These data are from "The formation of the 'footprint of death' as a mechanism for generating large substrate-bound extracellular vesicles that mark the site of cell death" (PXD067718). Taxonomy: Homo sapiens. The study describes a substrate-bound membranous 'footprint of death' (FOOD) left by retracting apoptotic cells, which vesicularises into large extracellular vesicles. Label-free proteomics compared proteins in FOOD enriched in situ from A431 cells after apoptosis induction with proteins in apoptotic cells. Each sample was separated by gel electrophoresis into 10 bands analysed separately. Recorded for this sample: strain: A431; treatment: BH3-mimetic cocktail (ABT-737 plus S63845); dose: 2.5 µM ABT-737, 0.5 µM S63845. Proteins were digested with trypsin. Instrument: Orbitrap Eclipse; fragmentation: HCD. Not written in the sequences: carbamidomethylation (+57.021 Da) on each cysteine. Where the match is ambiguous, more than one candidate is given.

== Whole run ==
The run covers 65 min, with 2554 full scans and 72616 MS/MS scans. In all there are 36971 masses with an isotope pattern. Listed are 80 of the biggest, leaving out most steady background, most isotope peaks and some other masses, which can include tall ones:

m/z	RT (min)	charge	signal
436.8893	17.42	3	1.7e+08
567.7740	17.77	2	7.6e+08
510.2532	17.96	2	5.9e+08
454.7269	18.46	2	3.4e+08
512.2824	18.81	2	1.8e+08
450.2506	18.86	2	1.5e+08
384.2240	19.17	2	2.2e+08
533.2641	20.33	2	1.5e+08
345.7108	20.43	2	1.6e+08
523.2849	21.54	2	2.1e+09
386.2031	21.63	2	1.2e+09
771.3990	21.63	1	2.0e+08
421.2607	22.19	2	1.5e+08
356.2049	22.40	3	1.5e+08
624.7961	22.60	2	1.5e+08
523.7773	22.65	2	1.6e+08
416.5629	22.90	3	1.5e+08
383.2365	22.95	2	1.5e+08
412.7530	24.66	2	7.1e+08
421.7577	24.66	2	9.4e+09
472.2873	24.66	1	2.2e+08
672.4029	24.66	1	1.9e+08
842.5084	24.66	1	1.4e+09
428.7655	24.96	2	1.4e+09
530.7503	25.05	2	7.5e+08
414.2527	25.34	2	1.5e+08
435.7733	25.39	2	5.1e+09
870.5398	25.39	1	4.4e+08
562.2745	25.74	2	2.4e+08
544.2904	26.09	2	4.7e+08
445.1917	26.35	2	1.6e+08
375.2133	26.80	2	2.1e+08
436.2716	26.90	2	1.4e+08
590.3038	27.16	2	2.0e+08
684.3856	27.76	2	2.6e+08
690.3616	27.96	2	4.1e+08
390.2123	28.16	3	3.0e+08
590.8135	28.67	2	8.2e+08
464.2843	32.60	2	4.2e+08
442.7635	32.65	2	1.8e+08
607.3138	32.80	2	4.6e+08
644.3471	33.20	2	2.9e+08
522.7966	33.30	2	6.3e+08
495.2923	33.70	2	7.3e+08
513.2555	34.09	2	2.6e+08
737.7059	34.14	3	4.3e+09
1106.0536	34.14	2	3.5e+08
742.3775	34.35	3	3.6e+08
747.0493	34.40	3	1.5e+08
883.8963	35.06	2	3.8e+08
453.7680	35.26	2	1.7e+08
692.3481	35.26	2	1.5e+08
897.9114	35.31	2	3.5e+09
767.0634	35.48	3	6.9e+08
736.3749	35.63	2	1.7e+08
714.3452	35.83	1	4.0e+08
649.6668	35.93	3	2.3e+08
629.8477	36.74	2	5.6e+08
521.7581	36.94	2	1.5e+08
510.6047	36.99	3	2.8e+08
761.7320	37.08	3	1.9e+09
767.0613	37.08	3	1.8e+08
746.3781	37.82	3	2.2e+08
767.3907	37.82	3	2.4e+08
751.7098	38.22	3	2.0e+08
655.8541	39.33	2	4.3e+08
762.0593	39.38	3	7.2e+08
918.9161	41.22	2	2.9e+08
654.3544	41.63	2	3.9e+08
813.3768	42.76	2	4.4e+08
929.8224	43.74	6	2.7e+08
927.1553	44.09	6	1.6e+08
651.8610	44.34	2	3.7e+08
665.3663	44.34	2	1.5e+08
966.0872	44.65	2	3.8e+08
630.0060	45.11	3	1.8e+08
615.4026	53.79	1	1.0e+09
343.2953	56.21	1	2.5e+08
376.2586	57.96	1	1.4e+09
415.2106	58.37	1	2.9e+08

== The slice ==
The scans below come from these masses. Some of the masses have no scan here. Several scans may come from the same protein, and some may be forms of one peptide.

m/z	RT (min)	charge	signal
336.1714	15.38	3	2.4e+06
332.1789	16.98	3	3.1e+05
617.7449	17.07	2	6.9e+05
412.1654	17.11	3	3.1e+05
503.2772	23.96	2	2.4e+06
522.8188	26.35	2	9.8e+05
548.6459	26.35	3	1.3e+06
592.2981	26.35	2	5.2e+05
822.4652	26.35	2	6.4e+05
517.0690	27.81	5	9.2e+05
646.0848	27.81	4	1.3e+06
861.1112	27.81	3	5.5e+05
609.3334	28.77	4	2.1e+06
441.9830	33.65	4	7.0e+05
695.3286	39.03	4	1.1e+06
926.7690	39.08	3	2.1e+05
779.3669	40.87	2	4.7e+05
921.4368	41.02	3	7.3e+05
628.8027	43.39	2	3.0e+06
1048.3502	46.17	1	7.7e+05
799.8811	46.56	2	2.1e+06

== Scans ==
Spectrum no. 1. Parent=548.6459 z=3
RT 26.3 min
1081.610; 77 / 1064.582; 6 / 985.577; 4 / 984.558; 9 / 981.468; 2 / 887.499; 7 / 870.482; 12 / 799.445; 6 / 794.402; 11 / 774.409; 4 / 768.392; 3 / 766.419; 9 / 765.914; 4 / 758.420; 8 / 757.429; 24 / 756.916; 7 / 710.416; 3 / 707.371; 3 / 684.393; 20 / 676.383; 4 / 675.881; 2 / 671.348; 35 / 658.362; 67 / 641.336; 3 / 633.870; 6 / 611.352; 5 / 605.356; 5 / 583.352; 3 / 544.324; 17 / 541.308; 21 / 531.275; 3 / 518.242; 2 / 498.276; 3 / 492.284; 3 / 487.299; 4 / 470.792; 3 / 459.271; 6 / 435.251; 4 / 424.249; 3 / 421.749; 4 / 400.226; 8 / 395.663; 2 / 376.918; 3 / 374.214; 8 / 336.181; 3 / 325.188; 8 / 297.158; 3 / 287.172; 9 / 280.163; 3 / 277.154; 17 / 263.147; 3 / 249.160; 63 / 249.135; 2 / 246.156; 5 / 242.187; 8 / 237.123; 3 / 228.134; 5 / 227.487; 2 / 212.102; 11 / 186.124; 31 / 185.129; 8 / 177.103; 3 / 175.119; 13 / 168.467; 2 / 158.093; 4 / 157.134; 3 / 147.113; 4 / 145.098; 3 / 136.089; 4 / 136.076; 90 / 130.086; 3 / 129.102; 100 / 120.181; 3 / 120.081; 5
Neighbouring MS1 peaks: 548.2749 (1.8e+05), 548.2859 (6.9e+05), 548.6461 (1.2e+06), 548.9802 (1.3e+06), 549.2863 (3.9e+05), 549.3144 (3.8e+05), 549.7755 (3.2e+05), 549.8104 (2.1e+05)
Assignments: [(175.119, "y1 +R"), (246.156, "y2 +A"), (374.214, "y3 +Q"), (487.299, "y4 +L"), (544.324, "y5 +G"), (658.362, "y6 +N"), (757.429, "y7 +V"), (984.558, "y9 +NL"), (1081.610, "y10 +P"), (541.308, "y10^2+"), (605.356, "y11^2+ +K"), (633.870, "y12^2+ +G"), (684.393, "y13^2+ +T"), (765.914, "y14^2+ +Y"), (277.154, "b2 +LY"), (774.409, "b7"), (887.499, "b8 +L"), (158.093, "y1-NH3"), (641.336, "y6-NH3"), (1064.582, "y10-NH3"), (675.881, "y13-NH3^2+"), (756.916, "y14-H2O^2+"), (435.251, "b8-H2O^2+"), (249.160, "a2"), (186.124, "int GK"), (212.102, "int PN"), (228.134, "int NL"), (287.172, "int TGK"), (325.188, "int PNL"), (136.076, "imm Y"), (676.383, "y13-NH3^2+ isotope")]
Best match: LYTGKPNLVNGLQAR
Probability: 99%
Protein: Ergosterol biosynthetic protein 28 homolog (ERG28, Q9UKR5)

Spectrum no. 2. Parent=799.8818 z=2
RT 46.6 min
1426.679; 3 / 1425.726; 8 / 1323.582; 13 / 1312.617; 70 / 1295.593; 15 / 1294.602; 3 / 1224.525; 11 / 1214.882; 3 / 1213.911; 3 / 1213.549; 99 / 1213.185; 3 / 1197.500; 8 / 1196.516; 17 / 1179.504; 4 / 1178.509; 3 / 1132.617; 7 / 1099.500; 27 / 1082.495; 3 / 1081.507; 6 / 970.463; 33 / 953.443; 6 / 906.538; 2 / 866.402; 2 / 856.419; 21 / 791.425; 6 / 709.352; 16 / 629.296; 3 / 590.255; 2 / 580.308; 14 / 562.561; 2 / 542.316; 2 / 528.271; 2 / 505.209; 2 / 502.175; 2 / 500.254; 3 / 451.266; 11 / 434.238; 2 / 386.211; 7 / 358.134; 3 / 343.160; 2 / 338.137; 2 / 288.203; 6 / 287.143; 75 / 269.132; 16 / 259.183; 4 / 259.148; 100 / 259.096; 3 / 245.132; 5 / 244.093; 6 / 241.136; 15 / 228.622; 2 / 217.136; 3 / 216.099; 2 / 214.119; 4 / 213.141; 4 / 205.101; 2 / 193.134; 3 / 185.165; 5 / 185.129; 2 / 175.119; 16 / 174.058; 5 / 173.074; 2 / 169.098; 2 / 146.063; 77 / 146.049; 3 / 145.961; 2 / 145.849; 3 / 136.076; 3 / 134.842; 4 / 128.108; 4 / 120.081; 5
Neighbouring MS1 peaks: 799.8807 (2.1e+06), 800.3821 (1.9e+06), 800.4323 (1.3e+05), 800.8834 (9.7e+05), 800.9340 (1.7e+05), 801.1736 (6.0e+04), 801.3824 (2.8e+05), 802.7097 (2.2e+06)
Assignments: [(175.119, "y1 +R"), (288.203, "y2 +L"), (451.266, "y3 +Y"), (580.308, "y4 +E"), (709.352, "y5 +E"), (856.419, "y6 +F"), (970.463, "y7 +N"), (1099.500, "y8 +E"), (1213.549, "y9 +N"), (1312.617, "y10 +V"), (174.058, "b1 +[Delta:H(2)C(2)]-M[Oxidation]"), (287.143, "b2 +L"), (386.211, "b3 +V"), (500.254, "b4 +N"), (629.296, "b5 +E"), (434.238, "y3-NH3"), (953.443, "y7-NH3"), (1196.516, "y9-NH3"), (1294.602, "y10-H2O"), (1295.593, "y10-NH3"), (269.132, "b2-H2O"), (146.063, "a1"), (259.148, "a2"), (214.119, "int VN"), (216.099, "int NE-CO"), (244.093, "int NE"), (343.160, "int VNE"), (358.134, "int NEN"), (120.081, "imm F"), (136.076, "imm Y")]
Best match: [Delta:H(2)C(2)]-M[Oxidation]LVNENFEEYLR
Probability: 85%
Alternatives: another sequence or form (prob. 15%)
Protein: Retinol-binding protein 1 (RBP1, P09455)

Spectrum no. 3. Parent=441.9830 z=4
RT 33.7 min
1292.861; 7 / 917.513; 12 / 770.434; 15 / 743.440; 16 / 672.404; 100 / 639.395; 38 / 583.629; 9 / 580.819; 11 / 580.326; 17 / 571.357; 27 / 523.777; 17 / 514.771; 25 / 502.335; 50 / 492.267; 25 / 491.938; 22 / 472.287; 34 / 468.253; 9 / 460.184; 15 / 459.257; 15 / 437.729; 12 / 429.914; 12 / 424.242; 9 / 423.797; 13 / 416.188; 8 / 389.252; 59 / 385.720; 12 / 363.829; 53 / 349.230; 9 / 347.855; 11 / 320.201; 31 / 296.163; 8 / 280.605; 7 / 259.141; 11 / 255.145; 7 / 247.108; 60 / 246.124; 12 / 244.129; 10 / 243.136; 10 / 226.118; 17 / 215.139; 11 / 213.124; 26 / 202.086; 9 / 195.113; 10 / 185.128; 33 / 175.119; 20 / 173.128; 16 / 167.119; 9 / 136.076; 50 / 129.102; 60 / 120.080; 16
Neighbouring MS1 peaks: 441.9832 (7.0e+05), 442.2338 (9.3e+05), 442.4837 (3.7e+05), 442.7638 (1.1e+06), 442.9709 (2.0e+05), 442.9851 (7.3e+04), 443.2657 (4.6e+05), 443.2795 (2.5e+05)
Assignments: [(175.119, "y1 +R"), (389.252, "y3 +LT"), (502.335, "y4 +I"), (639.395, "y5 +H"), (320.201, "y5^2+"), (770.434, "y6 +M"), (385.720, "y6^2+"), (917.513, "y7 +F"), (459.257, "y7^2+"), (523.777, "y8^2+ +E"), (580.326, "y9^2+ +L"), (429.914, "y10^3+ +K"), (468.253, "y11^3+ +D"), (491.938, "y12^3+ +A"), (259.141, "y2-NH3"), (514.771, "y8-H2O^2+"), (460.184, "b4-H2O"), (437.729, "precursor-NH3^4+"), (215.139, "int LT"), (243.136, "int LE"), (244.129, "int DK"), (120.080, "imm F"), (136.076, "imm Y")]
Best match: QYADKLEFMHILTR
Probability: 99%
Protein: Caspase-3 (CASP3, P42574)

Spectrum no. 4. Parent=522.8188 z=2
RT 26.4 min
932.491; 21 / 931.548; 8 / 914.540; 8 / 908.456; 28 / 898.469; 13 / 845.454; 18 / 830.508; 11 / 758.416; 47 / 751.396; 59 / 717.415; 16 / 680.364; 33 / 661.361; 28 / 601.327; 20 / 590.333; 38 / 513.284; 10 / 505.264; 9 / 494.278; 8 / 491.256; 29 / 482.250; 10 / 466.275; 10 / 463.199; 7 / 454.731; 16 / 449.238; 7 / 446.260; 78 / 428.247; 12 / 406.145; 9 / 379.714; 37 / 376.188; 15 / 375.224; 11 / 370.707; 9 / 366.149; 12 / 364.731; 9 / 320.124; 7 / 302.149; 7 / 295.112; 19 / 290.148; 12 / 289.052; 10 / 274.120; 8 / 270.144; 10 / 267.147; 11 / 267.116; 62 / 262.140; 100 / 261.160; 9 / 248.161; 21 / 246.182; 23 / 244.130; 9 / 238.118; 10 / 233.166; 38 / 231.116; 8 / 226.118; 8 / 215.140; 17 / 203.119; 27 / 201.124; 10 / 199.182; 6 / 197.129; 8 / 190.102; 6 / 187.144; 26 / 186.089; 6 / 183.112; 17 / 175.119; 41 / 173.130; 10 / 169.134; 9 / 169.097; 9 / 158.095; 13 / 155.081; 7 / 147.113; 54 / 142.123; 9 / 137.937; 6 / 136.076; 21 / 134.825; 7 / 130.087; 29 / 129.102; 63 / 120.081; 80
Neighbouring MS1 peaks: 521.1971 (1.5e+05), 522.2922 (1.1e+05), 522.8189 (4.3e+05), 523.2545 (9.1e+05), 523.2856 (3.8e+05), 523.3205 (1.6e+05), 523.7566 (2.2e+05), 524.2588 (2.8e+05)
Assignments: [(147.113, "y1 +K"), (246.182, "y2 +V"), (717.415, "y6"), (830.508, "y7 +L"), (931.548, "y8 +T"), (466.275, "y8^2+"), (215.140, "b2 +LT"), (129.102, "y1-H2O"), (130.087, "y1-NH3"), (197.129, "b2-H2O"), (187.144, "a2")]
Best match: LTLDKLDVK
Probability: 70%
Alternatives: another sequence or form (prob. 30%)
Protein: Phosphoglycerate kinase 1 (PGK1, P00558), if the peptide is right

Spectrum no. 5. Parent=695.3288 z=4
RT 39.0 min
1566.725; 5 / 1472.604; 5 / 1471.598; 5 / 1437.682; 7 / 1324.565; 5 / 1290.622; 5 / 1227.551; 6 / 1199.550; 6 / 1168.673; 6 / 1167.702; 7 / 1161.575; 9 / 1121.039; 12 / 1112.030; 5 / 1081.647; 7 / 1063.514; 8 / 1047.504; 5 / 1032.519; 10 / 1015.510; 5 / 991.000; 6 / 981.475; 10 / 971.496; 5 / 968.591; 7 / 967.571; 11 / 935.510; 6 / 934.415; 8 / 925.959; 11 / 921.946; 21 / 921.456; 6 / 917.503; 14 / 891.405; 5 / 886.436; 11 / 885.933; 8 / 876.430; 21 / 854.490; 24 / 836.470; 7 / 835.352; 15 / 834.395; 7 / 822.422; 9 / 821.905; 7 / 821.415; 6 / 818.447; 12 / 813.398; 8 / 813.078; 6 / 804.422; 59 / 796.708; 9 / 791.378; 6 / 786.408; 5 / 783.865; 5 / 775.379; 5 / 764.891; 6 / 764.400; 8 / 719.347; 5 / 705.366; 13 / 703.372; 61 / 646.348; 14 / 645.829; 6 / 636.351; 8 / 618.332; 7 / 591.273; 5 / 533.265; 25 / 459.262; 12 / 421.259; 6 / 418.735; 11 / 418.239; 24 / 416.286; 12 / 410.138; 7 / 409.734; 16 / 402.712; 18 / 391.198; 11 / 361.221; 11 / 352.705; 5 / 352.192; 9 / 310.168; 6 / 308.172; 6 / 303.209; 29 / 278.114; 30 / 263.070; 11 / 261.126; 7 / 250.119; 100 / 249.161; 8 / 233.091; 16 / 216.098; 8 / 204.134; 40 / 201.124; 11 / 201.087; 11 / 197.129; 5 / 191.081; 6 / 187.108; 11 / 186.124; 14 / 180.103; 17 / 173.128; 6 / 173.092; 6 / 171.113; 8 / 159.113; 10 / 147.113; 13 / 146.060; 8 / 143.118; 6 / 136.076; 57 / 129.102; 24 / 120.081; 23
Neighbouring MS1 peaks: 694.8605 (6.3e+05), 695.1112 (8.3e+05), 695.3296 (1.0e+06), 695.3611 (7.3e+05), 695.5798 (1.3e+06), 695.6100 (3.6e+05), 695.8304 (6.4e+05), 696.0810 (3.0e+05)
Assignments: [(147.113, "y1 +K"), (303.209, "y2 +R"), (418.239, "y3 +D"), (533.265, "y4 +D"), (646.348, "y5 +I"), (703.372, "y6 +G"), (352.192, "y6^2+"), (804.422, "y7 +T"), (402.712, "y7^2+"), (917.503, "y8 +L"), (459.262, "y8^2+"), (1032.519, "y9 +D"), (1161.575, "y10 +E"), (1290.622, "y11 +E"), (1437.682, "y12 +F"), (719.347, "y12^2+"), (1566.725, "y13 +E"), (783.865, "y13^2+"), (876.430, "y15^2+ +GK"), (925.959, "y16^2+ +V"), (1063.514, "y18^2+ +FQ"), (1121.039, "y19^2+ +D"), (796.708, "y20^3+ +M[Oxidation]"), (834.395, "y21^3+ +I"), (278.114, "b2 +NY"), (391.198, "b3 +I"), (129.102, "y1-H2O"), (786.408, "y7-H2O"), (1015.510, "y9-NH3"), (981.475, "y17-NH3^2+"), (1112.030, "y19-H2O^2+"), (1324.565, "b11-NH3"), (250.119, "a2"), (143.118, "int GI-CO"), (171.113, "int GI"), (186.124, "int GK"), (261.126, "int IM[Oxidation]"), (263.070, "int M[Oxidation]D"), (410.138, "int M[Oxidation]DF"), (120.081, "imm F"), (136.076, "imm Y")]
Best match: NYIM[Oxidation]DFQVGKEFEEDLTGIDDRK
Probability: 99%
Protein: Retinol-binding protein 1 (RBP1, P09455)

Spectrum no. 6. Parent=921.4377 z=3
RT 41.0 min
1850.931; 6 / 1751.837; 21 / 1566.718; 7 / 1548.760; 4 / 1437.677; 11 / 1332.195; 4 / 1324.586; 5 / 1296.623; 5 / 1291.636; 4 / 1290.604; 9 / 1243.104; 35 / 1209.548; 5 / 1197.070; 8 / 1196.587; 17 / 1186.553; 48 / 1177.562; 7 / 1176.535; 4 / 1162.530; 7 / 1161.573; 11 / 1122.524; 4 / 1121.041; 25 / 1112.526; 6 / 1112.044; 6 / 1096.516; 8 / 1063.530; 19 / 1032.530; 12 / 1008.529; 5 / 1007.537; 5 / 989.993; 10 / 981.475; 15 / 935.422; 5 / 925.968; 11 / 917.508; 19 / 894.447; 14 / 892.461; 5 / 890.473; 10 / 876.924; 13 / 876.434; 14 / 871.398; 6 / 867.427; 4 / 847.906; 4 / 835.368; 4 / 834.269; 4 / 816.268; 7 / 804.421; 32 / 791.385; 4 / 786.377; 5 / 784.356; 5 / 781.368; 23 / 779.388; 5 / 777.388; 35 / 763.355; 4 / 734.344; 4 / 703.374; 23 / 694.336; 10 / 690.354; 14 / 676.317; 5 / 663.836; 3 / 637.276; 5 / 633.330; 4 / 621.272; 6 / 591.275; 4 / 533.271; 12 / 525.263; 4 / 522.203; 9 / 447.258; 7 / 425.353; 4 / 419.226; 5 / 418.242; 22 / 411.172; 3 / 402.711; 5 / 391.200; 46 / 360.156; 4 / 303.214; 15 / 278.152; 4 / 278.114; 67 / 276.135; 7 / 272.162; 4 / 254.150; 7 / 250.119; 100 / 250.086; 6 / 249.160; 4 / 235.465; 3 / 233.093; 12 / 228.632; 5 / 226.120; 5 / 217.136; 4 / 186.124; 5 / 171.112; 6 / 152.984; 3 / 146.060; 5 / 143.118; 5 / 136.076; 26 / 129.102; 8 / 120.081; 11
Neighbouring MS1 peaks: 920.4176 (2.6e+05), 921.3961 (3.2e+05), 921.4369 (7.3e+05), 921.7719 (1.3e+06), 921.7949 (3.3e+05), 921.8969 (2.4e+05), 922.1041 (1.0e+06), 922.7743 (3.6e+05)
Against scan 5, the neutral mass is about 15.99 Da lighter. The peaks in common include scan 5's y10, y11, y12, y13, y15^2+, y16^2+, y18^2+ and y19^2+.
Assignments: [(303.214, "y2 +RK"), (418.242, "y3 +D"), (533.271, "y4 +D"), (703.374, "y6 +GI"), (804.421, "y7 +T"), (402.711, "y7^2+"), (917.508, "y8 +L"), (1032.530, "y9 +D"), (1161.573, "y10 +E"), (1290.604, "y11 +E"), (1437.677, "y12 +F"), (1566.718, "y13 +E"), (847.906, "y14^2+ +K"), (1751.837, "y15 +G"), (876.434, "y15^2+"), (1850.931, "y16 +V"), (925.968, "y16^2+"), (989.993, "y17^2+ +Q"), (1063.530, "y18^2+ +F"), (1121.041, "y19^2+ +D"), (1186.553, "y20^2+ +M"), (1243.104, "y21^2+ +I"), (278.114, "b2 +NY"), (391.200, "b3 +I"), (637.276, "b5 +MD"), (1196.587, "b10"), (129.102, "y1-H2O"), (867.427, "y15-H2O^2+"), (981.475, "y17-NH3^2+"), (1112.044, "y19-H2O^2+"), (1112.526, "y19-NH3^2+"), (1177.562, "y20-H2O^2+"), (250.119, "a2"), (143.118, "int GI-CO"), (171.112, "int GI"), (186.124, "int GK"), (254.150, "int LTG-H2O"), (272.162, "int LTG"), (276.135, "int FQ"), (522.203, "int MDFQ"), (120.081, "imm F"), (136.076, "imm Y")]
Best match: NYIMDFQVGKEFEEDLTGIDDRK
Probability: 99%
Protein: Retinol-binding protein 1 (RBP1, P09455)

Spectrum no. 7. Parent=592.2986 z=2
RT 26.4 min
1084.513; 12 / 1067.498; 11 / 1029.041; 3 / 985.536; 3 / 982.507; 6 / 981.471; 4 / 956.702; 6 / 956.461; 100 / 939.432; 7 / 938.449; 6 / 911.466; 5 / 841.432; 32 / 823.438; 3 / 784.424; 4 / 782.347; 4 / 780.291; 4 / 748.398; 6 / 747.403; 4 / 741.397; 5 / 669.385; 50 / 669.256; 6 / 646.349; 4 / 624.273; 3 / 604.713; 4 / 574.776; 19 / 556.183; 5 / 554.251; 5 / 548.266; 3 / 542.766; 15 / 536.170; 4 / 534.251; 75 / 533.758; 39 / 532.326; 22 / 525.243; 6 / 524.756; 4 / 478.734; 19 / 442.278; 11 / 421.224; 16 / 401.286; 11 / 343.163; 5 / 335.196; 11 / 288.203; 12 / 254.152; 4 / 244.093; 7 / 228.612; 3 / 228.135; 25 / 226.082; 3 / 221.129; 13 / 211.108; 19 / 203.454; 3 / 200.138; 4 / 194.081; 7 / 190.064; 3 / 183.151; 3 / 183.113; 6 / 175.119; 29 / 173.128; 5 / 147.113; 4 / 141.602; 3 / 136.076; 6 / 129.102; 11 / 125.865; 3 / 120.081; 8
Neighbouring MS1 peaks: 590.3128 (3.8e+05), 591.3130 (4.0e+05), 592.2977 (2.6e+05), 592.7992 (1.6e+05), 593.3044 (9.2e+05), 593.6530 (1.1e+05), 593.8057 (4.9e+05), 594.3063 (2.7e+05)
Assignments: [(175.119, "y1 +R"), (288.203, "y2 +I"), (401.286, "y3 +I"), (532.326, "y4 +M"), (669.385, "y5 +H"), (335.196, "y5^2+"), (841.432, "y7 +GD"), (421.224, "y7^2+"), (956.461, "y8 +D"), (478.734, "y8^2+"), (1084.513, "y9 +Q"), (542.766, "y9^2+"), (228.135, "b2 +VQ"), (343.163, "b3 +D"), (938.449, "y8-H2O"), (939.432, "y8-NH3"), (1067.498, "y9-NH3"), (533.758, "y9-H2O^2+"), (534.251, "y9-NH3^2+"), (211.108, "b2-NH3"), (200.138, "a2"), (244.093, "int QD")]
Best match: VQDGDHMIIR
Probability: 99%
Protein: Retinol-binding protein 1 (RBP1, P09455)

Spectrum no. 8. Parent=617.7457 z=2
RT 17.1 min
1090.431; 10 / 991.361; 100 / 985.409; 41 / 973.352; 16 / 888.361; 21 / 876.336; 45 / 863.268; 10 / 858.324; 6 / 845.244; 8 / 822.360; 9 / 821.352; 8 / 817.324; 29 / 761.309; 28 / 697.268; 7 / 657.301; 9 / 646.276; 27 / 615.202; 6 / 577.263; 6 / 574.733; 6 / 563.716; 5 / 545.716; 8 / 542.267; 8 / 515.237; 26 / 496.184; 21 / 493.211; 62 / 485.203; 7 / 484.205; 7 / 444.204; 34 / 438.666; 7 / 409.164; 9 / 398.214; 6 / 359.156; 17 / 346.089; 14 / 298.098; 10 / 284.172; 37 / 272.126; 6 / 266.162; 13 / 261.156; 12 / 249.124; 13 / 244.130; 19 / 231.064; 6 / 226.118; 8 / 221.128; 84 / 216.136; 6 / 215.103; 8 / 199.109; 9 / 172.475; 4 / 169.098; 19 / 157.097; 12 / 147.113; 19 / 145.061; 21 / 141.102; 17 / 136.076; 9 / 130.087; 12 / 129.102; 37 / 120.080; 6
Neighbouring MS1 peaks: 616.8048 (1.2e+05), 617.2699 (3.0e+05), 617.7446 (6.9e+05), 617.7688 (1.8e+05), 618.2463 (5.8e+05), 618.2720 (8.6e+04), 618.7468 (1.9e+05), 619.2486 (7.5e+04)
Assignments: [(147.113, "y1 +K"), (284.172, "y2 +H"), (444.204, "y3 +C"), (515.237, "y4 +A"), (646.276, "y5 +M"), (761.309, "y6 +D"), (876.336, "y7 +D"), (438.666, "y7^2+"), (991.361, "y8 +D"), (496.184, "y8^2+"), (1090.431, "y9 +V"), (545.716, "y9^2+"), (145.061, "b2 +SG"), (244.130, "b3 +V"), (359.156, "b4 +D"), (129.102, "y1-H2O"), (130.087, "y1-NH3"), (266.162, "y2-H2O"), (858.324, "y7-H2O"), (973.352, "y8-H2O"), (226.118, "b3-H2O"), (216.136, "a3"), (157.097, "int GV"), (215.103, "int VD"), (272.126, "int GVD"), (298.098, "int CH"), (346.089, "int DDD")]
Best match: SGVDDDMACHK
Probability: 99%
Protein: Caspase-3 (CASP3, P42574)

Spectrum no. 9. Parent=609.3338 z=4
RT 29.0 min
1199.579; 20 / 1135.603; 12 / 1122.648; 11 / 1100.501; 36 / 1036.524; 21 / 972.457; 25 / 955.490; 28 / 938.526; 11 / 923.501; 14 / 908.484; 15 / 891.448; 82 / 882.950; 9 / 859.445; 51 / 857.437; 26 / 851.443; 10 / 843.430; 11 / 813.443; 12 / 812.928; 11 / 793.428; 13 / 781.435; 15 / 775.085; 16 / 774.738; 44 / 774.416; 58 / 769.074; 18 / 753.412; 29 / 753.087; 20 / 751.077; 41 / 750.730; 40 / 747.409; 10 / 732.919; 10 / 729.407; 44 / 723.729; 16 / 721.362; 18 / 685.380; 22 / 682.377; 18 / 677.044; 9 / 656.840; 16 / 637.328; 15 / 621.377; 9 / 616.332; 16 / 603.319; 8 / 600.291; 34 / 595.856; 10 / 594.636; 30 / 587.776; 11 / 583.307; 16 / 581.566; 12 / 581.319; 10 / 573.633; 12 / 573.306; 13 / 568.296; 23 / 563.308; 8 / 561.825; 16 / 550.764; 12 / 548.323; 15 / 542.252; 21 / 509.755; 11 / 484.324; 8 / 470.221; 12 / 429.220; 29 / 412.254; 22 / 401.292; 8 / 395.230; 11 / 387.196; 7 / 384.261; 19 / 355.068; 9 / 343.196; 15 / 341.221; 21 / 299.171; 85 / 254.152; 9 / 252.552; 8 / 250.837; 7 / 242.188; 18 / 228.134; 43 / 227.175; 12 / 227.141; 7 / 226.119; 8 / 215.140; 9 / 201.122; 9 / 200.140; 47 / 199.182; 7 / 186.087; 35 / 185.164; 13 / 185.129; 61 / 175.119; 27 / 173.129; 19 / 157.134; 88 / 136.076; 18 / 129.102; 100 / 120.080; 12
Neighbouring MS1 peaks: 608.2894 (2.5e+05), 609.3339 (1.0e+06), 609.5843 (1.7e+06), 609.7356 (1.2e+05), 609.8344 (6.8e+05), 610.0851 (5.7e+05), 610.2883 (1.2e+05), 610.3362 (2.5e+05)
Assignments: [(175.119, "y1 +R"), (401.292, "y3 +II"), (548.323, "y4 +M[Oxidation]"), (685.380, "y5 +H"), (343.196, "y5^2+"), (857.437, "y7 +GD"), (429.220, "y7^2+"), (972.457, "y8 +D"), (1100.501, "y9 +Q"), (550.764, "y9^2+"), (1199.579, "y10 +V"), (600.291, "y10^2+"), (656.840, "y11^2+ +I"), (721.362, "y12^2+ +E"), (891.448, "y15^2+ +PDK"), (594.636, "y15^3+"), (955.490, "y16^2+ +K"), (637.328, "y16^3+"), (750.730, "y19^3+ +NLL"), (563.308, "y19^4+"), (774.416, "y20^3+ +A"), (185.129, "b2 +IA"), (299.171, "b3 +N"), (412.254, "b4 +L"), (1122.648, "b10"), (561.825, "b10^2+"), (384.261, "y3-NH3"), (484.324, "y4-CH4SO"), (793.428, "y7-CH4SO"), (1036.524, "y9-CH4SO"), (542.252, "y9-NH3^2+"), (568.296, "y10-CH4SO^2+"), (859.445, "y15-CH4SO^2+"), (882.950, "y15-NH3^2+"), (923.501, "y16-CH4SO^2+"), (395.230, "b4-NH3"), (157.134, "a2"), (186.087, "int AN"), (199.182, "int LL-CO"), (200.140, "int NL-CO"), (227.175, "int LL"), (228.134, "int NL"), (242.188, "int LK"), (341.221, "int NLL"), (583.307, "int PDKEI"), (682.377, "int PDKEIV")]
Best match: IANLLKPDKEIVQDGDHM[Oxidation]IIR
Probability: 99%
Protein: Retinol-binding protein 1 (RBP1, P09455)

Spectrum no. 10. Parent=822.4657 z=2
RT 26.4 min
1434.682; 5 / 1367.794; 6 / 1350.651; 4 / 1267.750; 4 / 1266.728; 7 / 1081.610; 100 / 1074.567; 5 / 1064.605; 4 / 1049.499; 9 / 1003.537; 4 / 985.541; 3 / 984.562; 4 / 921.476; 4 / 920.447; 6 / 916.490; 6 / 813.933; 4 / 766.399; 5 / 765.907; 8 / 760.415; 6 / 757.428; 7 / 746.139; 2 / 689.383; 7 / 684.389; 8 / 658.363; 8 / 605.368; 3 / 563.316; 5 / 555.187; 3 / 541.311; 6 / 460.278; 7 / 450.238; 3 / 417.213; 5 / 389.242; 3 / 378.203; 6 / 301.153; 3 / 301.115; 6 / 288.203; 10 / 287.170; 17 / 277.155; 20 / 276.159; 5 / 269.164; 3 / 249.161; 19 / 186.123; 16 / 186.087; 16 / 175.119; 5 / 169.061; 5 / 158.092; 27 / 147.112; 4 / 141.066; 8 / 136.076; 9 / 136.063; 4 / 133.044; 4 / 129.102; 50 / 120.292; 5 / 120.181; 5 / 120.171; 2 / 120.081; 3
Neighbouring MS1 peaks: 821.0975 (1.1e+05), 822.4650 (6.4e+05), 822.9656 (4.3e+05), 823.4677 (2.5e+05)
The same neutral mass as scan 1, at another charge and at about the same time. The peaks in common include that scan's y1, y6, y7, y9, y10, y10^2+, y11^2+ and y13^2+.
Assignments: [(175.119, "y1 +R"), (658.363, "y6"), (757.428, "y7 +V"), (984.562, "y9 +NL"), (1081.610, "y10 +P"), (541.311, "y10^2+"), (605.368, "y11^2+ +K"), (1266.728, "y12 +G"), (1367.794, "y13 +T"), (684.389, "y13^2+"), (277.155, "b2 +LY"), (378.203, "b3 +T"), (563.316, "b5 +GK"), (158.092, "y1-NH3"), (417.213, "b4-H2O"), (249.161, "a2"), (186.123, "int GK"), (287.170, "int TGK"), (450.238, "int YTGK"), (136.076, "imm Y")]
Best match: LYTGKPNLVNGLQAR
Probability: 99%
Protein: Ergosterol biosynthetic protein 28 homolog (ERG28, Q9UKR5)

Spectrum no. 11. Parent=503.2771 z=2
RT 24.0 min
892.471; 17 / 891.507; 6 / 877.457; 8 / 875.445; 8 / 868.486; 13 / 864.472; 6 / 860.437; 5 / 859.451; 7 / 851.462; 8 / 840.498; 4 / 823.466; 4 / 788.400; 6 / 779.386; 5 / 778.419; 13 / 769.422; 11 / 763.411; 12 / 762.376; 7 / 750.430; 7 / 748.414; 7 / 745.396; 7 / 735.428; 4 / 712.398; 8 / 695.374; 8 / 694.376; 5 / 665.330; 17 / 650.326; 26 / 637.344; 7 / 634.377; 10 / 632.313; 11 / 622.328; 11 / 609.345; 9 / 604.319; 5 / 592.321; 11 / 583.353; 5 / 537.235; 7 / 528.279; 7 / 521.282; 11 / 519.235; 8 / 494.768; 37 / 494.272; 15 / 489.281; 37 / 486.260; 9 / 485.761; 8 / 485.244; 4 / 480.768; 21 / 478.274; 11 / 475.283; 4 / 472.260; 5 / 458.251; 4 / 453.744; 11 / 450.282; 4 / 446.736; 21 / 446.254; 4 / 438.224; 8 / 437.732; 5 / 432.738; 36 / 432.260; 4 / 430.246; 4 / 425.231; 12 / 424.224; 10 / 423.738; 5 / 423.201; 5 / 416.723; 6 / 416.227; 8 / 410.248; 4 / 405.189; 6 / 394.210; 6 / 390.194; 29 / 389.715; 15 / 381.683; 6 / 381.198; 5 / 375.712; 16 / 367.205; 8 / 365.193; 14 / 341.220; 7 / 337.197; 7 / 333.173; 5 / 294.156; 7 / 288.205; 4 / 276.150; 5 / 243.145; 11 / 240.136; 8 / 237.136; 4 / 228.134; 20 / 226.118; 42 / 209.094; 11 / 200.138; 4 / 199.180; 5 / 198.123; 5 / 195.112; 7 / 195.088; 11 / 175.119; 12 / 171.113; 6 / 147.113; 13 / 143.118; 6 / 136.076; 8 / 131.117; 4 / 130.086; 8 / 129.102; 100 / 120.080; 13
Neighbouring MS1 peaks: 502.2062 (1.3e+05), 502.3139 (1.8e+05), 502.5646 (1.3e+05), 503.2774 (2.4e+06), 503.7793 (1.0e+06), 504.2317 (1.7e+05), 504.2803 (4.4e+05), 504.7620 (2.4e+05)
Assignments: -
Best match: none found

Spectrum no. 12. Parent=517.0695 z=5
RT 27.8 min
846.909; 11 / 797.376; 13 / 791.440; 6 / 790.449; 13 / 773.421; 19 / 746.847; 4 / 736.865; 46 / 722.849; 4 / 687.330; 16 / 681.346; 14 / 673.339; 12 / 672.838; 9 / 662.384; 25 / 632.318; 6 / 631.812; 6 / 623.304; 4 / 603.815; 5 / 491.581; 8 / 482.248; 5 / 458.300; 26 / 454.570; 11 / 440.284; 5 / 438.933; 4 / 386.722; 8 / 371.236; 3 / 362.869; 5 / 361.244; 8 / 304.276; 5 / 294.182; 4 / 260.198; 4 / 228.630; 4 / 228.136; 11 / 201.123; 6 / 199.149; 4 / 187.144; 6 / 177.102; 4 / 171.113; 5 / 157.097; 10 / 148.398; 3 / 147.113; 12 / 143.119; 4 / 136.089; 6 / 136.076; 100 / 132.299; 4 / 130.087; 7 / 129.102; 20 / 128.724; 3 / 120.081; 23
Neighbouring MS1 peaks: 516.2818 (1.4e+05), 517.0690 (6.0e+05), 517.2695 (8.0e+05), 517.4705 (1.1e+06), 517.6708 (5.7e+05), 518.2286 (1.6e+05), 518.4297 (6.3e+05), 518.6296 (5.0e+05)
Assignments: [(147.113, "y1 +K"), (260.198, "y2 +I"), (361.244, "y3 +T"), (458.300, "y4 +P"), (662.384, "y6 +GF"), (790.449, "y7 +Q"), (157.097, "b2 +VG"), (228.136, "b3 +A"), (672.838, "b14^2+"), (736.865, "b15^2+ +Q"), (491.581, "b15^3+"), (846.909, "b17^2+ +YG"), (130.087, "y1-NH3"), (440.284, "y4-H2O"), (294.182, "y5-H2O^2+"), (773.421, "y7-NH3"), (386.722, "y7-H2O^2+"), (129.102, "a2"), (143.119, "int AV-CO"), (171.113, "int AV"), (201.123, "int SL"), (120.081, "imm F"), (136.076, "imm Y"), (673.339, "b14^2+ isotope")]
Best match: VGAVDADKHHSLGGQYGVQGFPTIK
Probability: 90%
Protein: Protein disulfide-isomerase A6 (PDIA6, Q15084)

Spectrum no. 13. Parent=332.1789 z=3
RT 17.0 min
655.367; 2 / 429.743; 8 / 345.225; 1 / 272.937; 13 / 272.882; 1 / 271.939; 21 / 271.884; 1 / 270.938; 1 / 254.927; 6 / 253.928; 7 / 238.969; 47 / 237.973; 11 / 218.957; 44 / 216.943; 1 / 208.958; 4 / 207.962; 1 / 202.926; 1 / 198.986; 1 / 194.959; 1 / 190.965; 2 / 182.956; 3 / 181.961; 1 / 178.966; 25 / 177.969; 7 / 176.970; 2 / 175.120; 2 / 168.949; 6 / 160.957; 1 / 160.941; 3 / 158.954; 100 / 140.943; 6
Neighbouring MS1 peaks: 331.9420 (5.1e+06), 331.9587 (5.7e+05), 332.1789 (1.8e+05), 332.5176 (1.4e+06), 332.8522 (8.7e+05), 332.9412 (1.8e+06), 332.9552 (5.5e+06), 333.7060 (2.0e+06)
Assignments: [(175.120, "y1 +R"), (655.367, "y5")]
Best match: TTHPHFVR
Probability: 90%
Protein: Myosin-6 (MYH6, P13533) (or a close relative)

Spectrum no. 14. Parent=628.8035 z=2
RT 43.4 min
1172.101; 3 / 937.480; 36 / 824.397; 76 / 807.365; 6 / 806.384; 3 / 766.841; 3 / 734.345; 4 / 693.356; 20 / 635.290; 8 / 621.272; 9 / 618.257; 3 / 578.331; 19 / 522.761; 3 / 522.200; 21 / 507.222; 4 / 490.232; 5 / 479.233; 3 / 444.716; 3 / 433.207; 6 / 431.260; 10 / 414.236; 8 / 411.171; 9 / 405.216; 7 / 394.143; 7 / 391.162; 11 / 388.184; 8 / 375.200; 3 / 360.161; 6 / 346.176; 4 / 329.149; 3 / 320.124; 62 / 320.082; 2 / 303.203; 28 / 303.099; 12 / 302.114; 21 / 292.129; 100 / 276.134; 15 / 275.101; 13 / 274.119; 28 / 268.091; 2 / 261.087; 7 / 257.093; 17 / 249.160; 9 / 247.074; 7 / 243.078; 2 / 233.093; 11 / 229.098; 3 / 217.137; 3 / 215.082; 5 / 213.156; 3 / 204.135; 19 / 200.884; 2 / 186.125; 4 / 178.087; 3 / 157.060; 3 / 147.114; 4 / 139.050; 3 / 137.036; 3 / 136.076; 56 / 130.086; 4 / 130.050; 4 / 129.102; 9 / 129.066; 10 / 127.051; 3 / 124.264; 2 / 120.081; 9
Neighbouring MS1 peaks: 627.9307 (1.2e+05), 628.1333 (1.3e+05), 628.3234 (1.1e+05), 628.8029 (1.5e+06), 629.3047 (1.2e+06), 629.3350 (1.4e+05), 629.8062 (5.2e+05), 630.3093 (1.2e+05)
Assignments: [(147.114, "y1 +K"), (204.135, "y2 +G"), (303.203, "y3 +V"), (431.260, "y4 +Q"), (578.331, "y5 +F"), (693.356, "y6 +D"), (824.397, "y7 +M"), (937.480, "y8 +I"), (157.060, "b1 +[Acetyl]-N"), (320.124, "b2 +Y"), (433.207, "b3 +I"), (129.102, "y1-H2O"), (130.086, "y1-NH3"), (186.125, "y2-H2O"), (414.236, "y4-NH3"), (806.384, "y7-H2O"), (807.365, "y7-NH3"), (302.114, "b2-H2O"), (303.099, "b2-NH3"), (129.066, "a1"), (292.129, "a2"), (405.216, "a3"), (247.074, "int MD"), (276.134, "int FQ"), (360.161, "int IMD"), (375.200, "int FQV"), (391.162, "int DFQ"), (394.143, "int MDF"), (490.232, "int DFQV"), (522.200, "int MDFQ"), (120.081, "imm F"), (136.076, "imm Y")]
Best match: [Acetyl]-NYIMDFQVGK
Probability: 75%
Alternatives: another sequence or form (prob. 25%)
Protein: Retinol-binding protein 1 (RBP1, P09455), if the peptide is right

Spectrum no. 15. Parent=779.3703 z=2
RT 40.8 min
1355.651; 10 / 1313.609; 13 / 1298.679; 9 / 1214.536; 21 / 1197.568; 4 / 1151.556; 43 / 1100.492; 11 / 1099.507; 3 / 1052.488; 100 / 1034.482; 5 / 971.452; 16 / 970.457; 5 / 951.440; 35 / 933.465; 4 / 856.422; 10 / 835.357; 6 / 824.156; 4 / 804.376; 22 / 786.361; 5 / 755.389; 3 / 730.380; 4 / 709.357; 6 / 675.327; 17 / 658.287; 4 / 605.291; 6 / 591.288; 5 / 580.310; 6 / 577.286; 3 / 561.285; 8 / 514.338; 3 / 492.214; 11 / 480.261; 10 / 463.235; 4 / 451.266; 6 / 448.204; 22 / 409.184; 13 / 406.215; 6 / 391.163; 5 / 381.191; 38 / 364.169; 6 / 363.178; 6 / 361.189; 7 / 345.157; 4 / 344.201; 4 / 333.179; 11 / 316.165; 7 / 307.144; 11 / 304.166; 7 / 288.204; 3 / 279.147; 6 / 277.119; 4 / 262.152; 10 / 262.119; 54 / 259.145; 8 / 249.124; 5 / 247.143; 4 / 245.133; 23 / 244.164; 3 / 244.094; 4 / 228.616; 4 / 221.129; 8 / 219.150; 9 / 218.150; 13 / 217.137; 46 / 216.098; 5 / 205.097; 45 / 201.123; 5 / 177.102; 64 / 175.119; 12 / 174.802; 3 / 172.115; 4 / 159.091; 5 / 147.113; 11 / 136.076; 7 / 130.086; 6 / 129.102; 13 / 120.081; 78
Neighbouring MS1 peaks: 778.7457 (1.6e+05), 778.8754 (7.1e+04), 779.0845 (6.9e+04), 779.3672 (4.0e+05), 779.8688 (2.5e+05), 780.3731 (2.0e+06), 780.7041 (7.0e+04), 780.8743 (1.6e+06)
Relative to scan 2, the neutral mass is about 41.02 Da lighter. Recurring here: that scan's y1, y2, y3, y4, y5 and y6.
Assignments: [(175.119, "y1 +R"), (288.204, "y2 +L"), (451.266, "y3 +Y"), (580.310, "y4 +E"), (709.357, "y5 +E"), (856.422, "y6 +F"), (971.452, "y7 +N[Deamidated]"), (1100.492, "y8 +E"), (1214.536, "y9 +N"), (1313.609, "y10 +V"), (245.133, "b2 +ML"), (344.201, "b3 +V"), (217.137, "a2"), (120.081, "imm F"), (136.076, "imm Y")]
Best match: MLVNEN[Deamidated]FEEYLR
Probability: 95%
Protein: Retinol-binding protein 1 (RBP1, P09455)

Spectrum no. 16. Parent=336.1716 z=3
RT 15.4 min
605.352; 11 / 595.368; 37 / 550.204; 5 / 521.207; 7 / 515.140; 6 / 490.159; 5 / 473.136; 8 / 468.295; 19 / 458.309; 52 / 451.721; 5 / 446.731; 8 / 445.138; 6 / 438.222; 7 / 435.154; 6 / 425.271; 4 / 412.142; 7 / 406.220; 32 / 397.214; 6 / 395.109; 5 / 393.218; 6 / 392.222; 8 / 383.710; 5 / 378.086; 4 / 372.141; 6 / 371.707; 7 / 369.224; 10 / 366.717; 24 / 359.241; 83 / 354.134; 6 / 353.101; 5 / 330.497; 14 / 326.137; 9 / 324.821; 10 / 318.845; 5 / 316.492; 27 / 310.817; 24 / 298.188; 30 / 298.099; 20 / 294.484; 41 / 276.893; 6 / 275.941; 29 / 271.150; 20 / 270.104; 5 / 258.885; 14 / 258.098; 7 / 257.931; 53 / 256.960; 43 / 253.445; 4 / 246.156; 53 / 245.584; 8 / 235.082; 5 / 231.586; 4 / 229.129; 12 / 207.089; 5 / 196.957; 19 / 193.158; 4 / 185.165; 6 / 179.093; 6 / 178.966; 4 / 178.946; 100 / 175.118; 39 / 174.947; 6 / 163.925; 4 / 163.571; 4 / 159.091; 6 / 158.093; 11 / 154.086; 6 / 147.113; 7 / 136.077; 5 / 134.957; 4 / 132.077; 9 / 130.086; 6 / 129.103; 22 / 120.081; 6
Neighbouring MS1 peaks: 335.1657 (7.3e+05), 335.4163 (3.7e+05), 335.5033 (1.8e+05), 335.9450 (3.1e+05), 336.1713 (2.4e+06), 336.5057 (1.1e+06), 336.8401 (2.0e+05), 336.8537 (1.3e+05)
Assignments: [(175.118, "y1 +R"), (246.156, "y2 +A"), (359.241, "y3 +I"), (458.309, "y4 +V"), (595.368, "y5 +H"), (298.188, "y5^2+"), (366.717, "y6^2+ +H"), (446.731, "y7^2+ +C"), (412.142, "b3 +NCH"), (158.093, "y1-NH3"), (229.129, "y2-NH3"), (438.222, "y7-NH3^2+"), (395.109, "b3-NH3"), (330.497, "precursor-NH3^3+"), (435.154, "int CHH")]
Best match: NCHHVIAR
Probability: 99%
Protein: Protein Churchill (CHURC1, Q8WUH1)

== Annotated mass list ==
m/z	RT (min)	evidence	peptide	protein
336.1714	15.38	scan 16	NCHHVIAR	CHURC1
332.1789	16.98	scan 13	TTHPHFVR	MYH6 (or a close relative)
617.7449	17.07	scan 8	SGVDDDMACHK	CASP3
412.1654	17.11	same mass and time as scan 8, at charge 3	SGVDDDMACHK	CASP3
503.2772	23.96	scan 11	unknown	-
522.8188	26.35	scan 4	LTLDKLDVK (uncertain)	PGK1, if the peptide is right
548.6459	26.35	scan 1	LYTGKPNLVNGLQAR	ERG28
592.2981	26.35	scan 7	VQDGDHMIIR	RBP1
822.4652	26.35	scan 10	LYTGKPNLVNGLQAR	ERG28
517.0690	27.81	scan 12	VGAVDADKHHSLGGQYGVQGFPTIK	PDIA6
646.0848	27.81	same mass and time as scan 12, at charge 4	VGAVDADKHHSLGGQYGVQGFPTIK	PDIA6
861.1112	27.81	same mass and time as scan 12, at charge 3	VGAVDADKHHSLGGQYGVQGFPTIK	PDIA6
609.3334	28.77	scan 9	IANLLKPDKEIVQDGDHM[Oxidation]IIR	RBP1
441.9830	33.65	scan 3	QYADKLEFMHILTR	CASP3
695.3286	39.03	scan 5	NYIM[Oxidation]DFQVGKEFEEDLTGIDDRK	RBP1
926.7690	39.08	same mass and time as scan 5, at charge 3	NYIM[Oxidation]DFQVGKEFEEDLTGIDDRK	RBP1
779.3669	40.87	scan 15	MLVNEN[Deamidated]FEEYLR	RBP1
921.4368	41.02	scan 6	NYIMDFQVGKEFEEDLTGIDDRK	RBP1
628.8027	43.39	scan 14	[Acetyl]-NYIMDFQVGK (uncertain)	RBP1, if the peptide is right
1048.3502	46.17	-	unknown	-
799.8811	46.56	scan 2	[Delta:H(2)C(2)]-M[Oxidation]LVNENFEEYLR	RBP1

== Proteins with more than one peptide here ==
- Scans 2, 5, 6, 7, 9 and 15: 4 peptides of Retinol-binding protein 1 (RBP1, P09455). These scans cover residues 11-22, 33-53 and 60-82 of its 135 residues. Scan 14 may belong here too.
- Scans 3 and 8: 2 peptides of Caspase-3 (CASP3, P42574). These scans cover residues 176-186 and 225-238 of its 277 residues.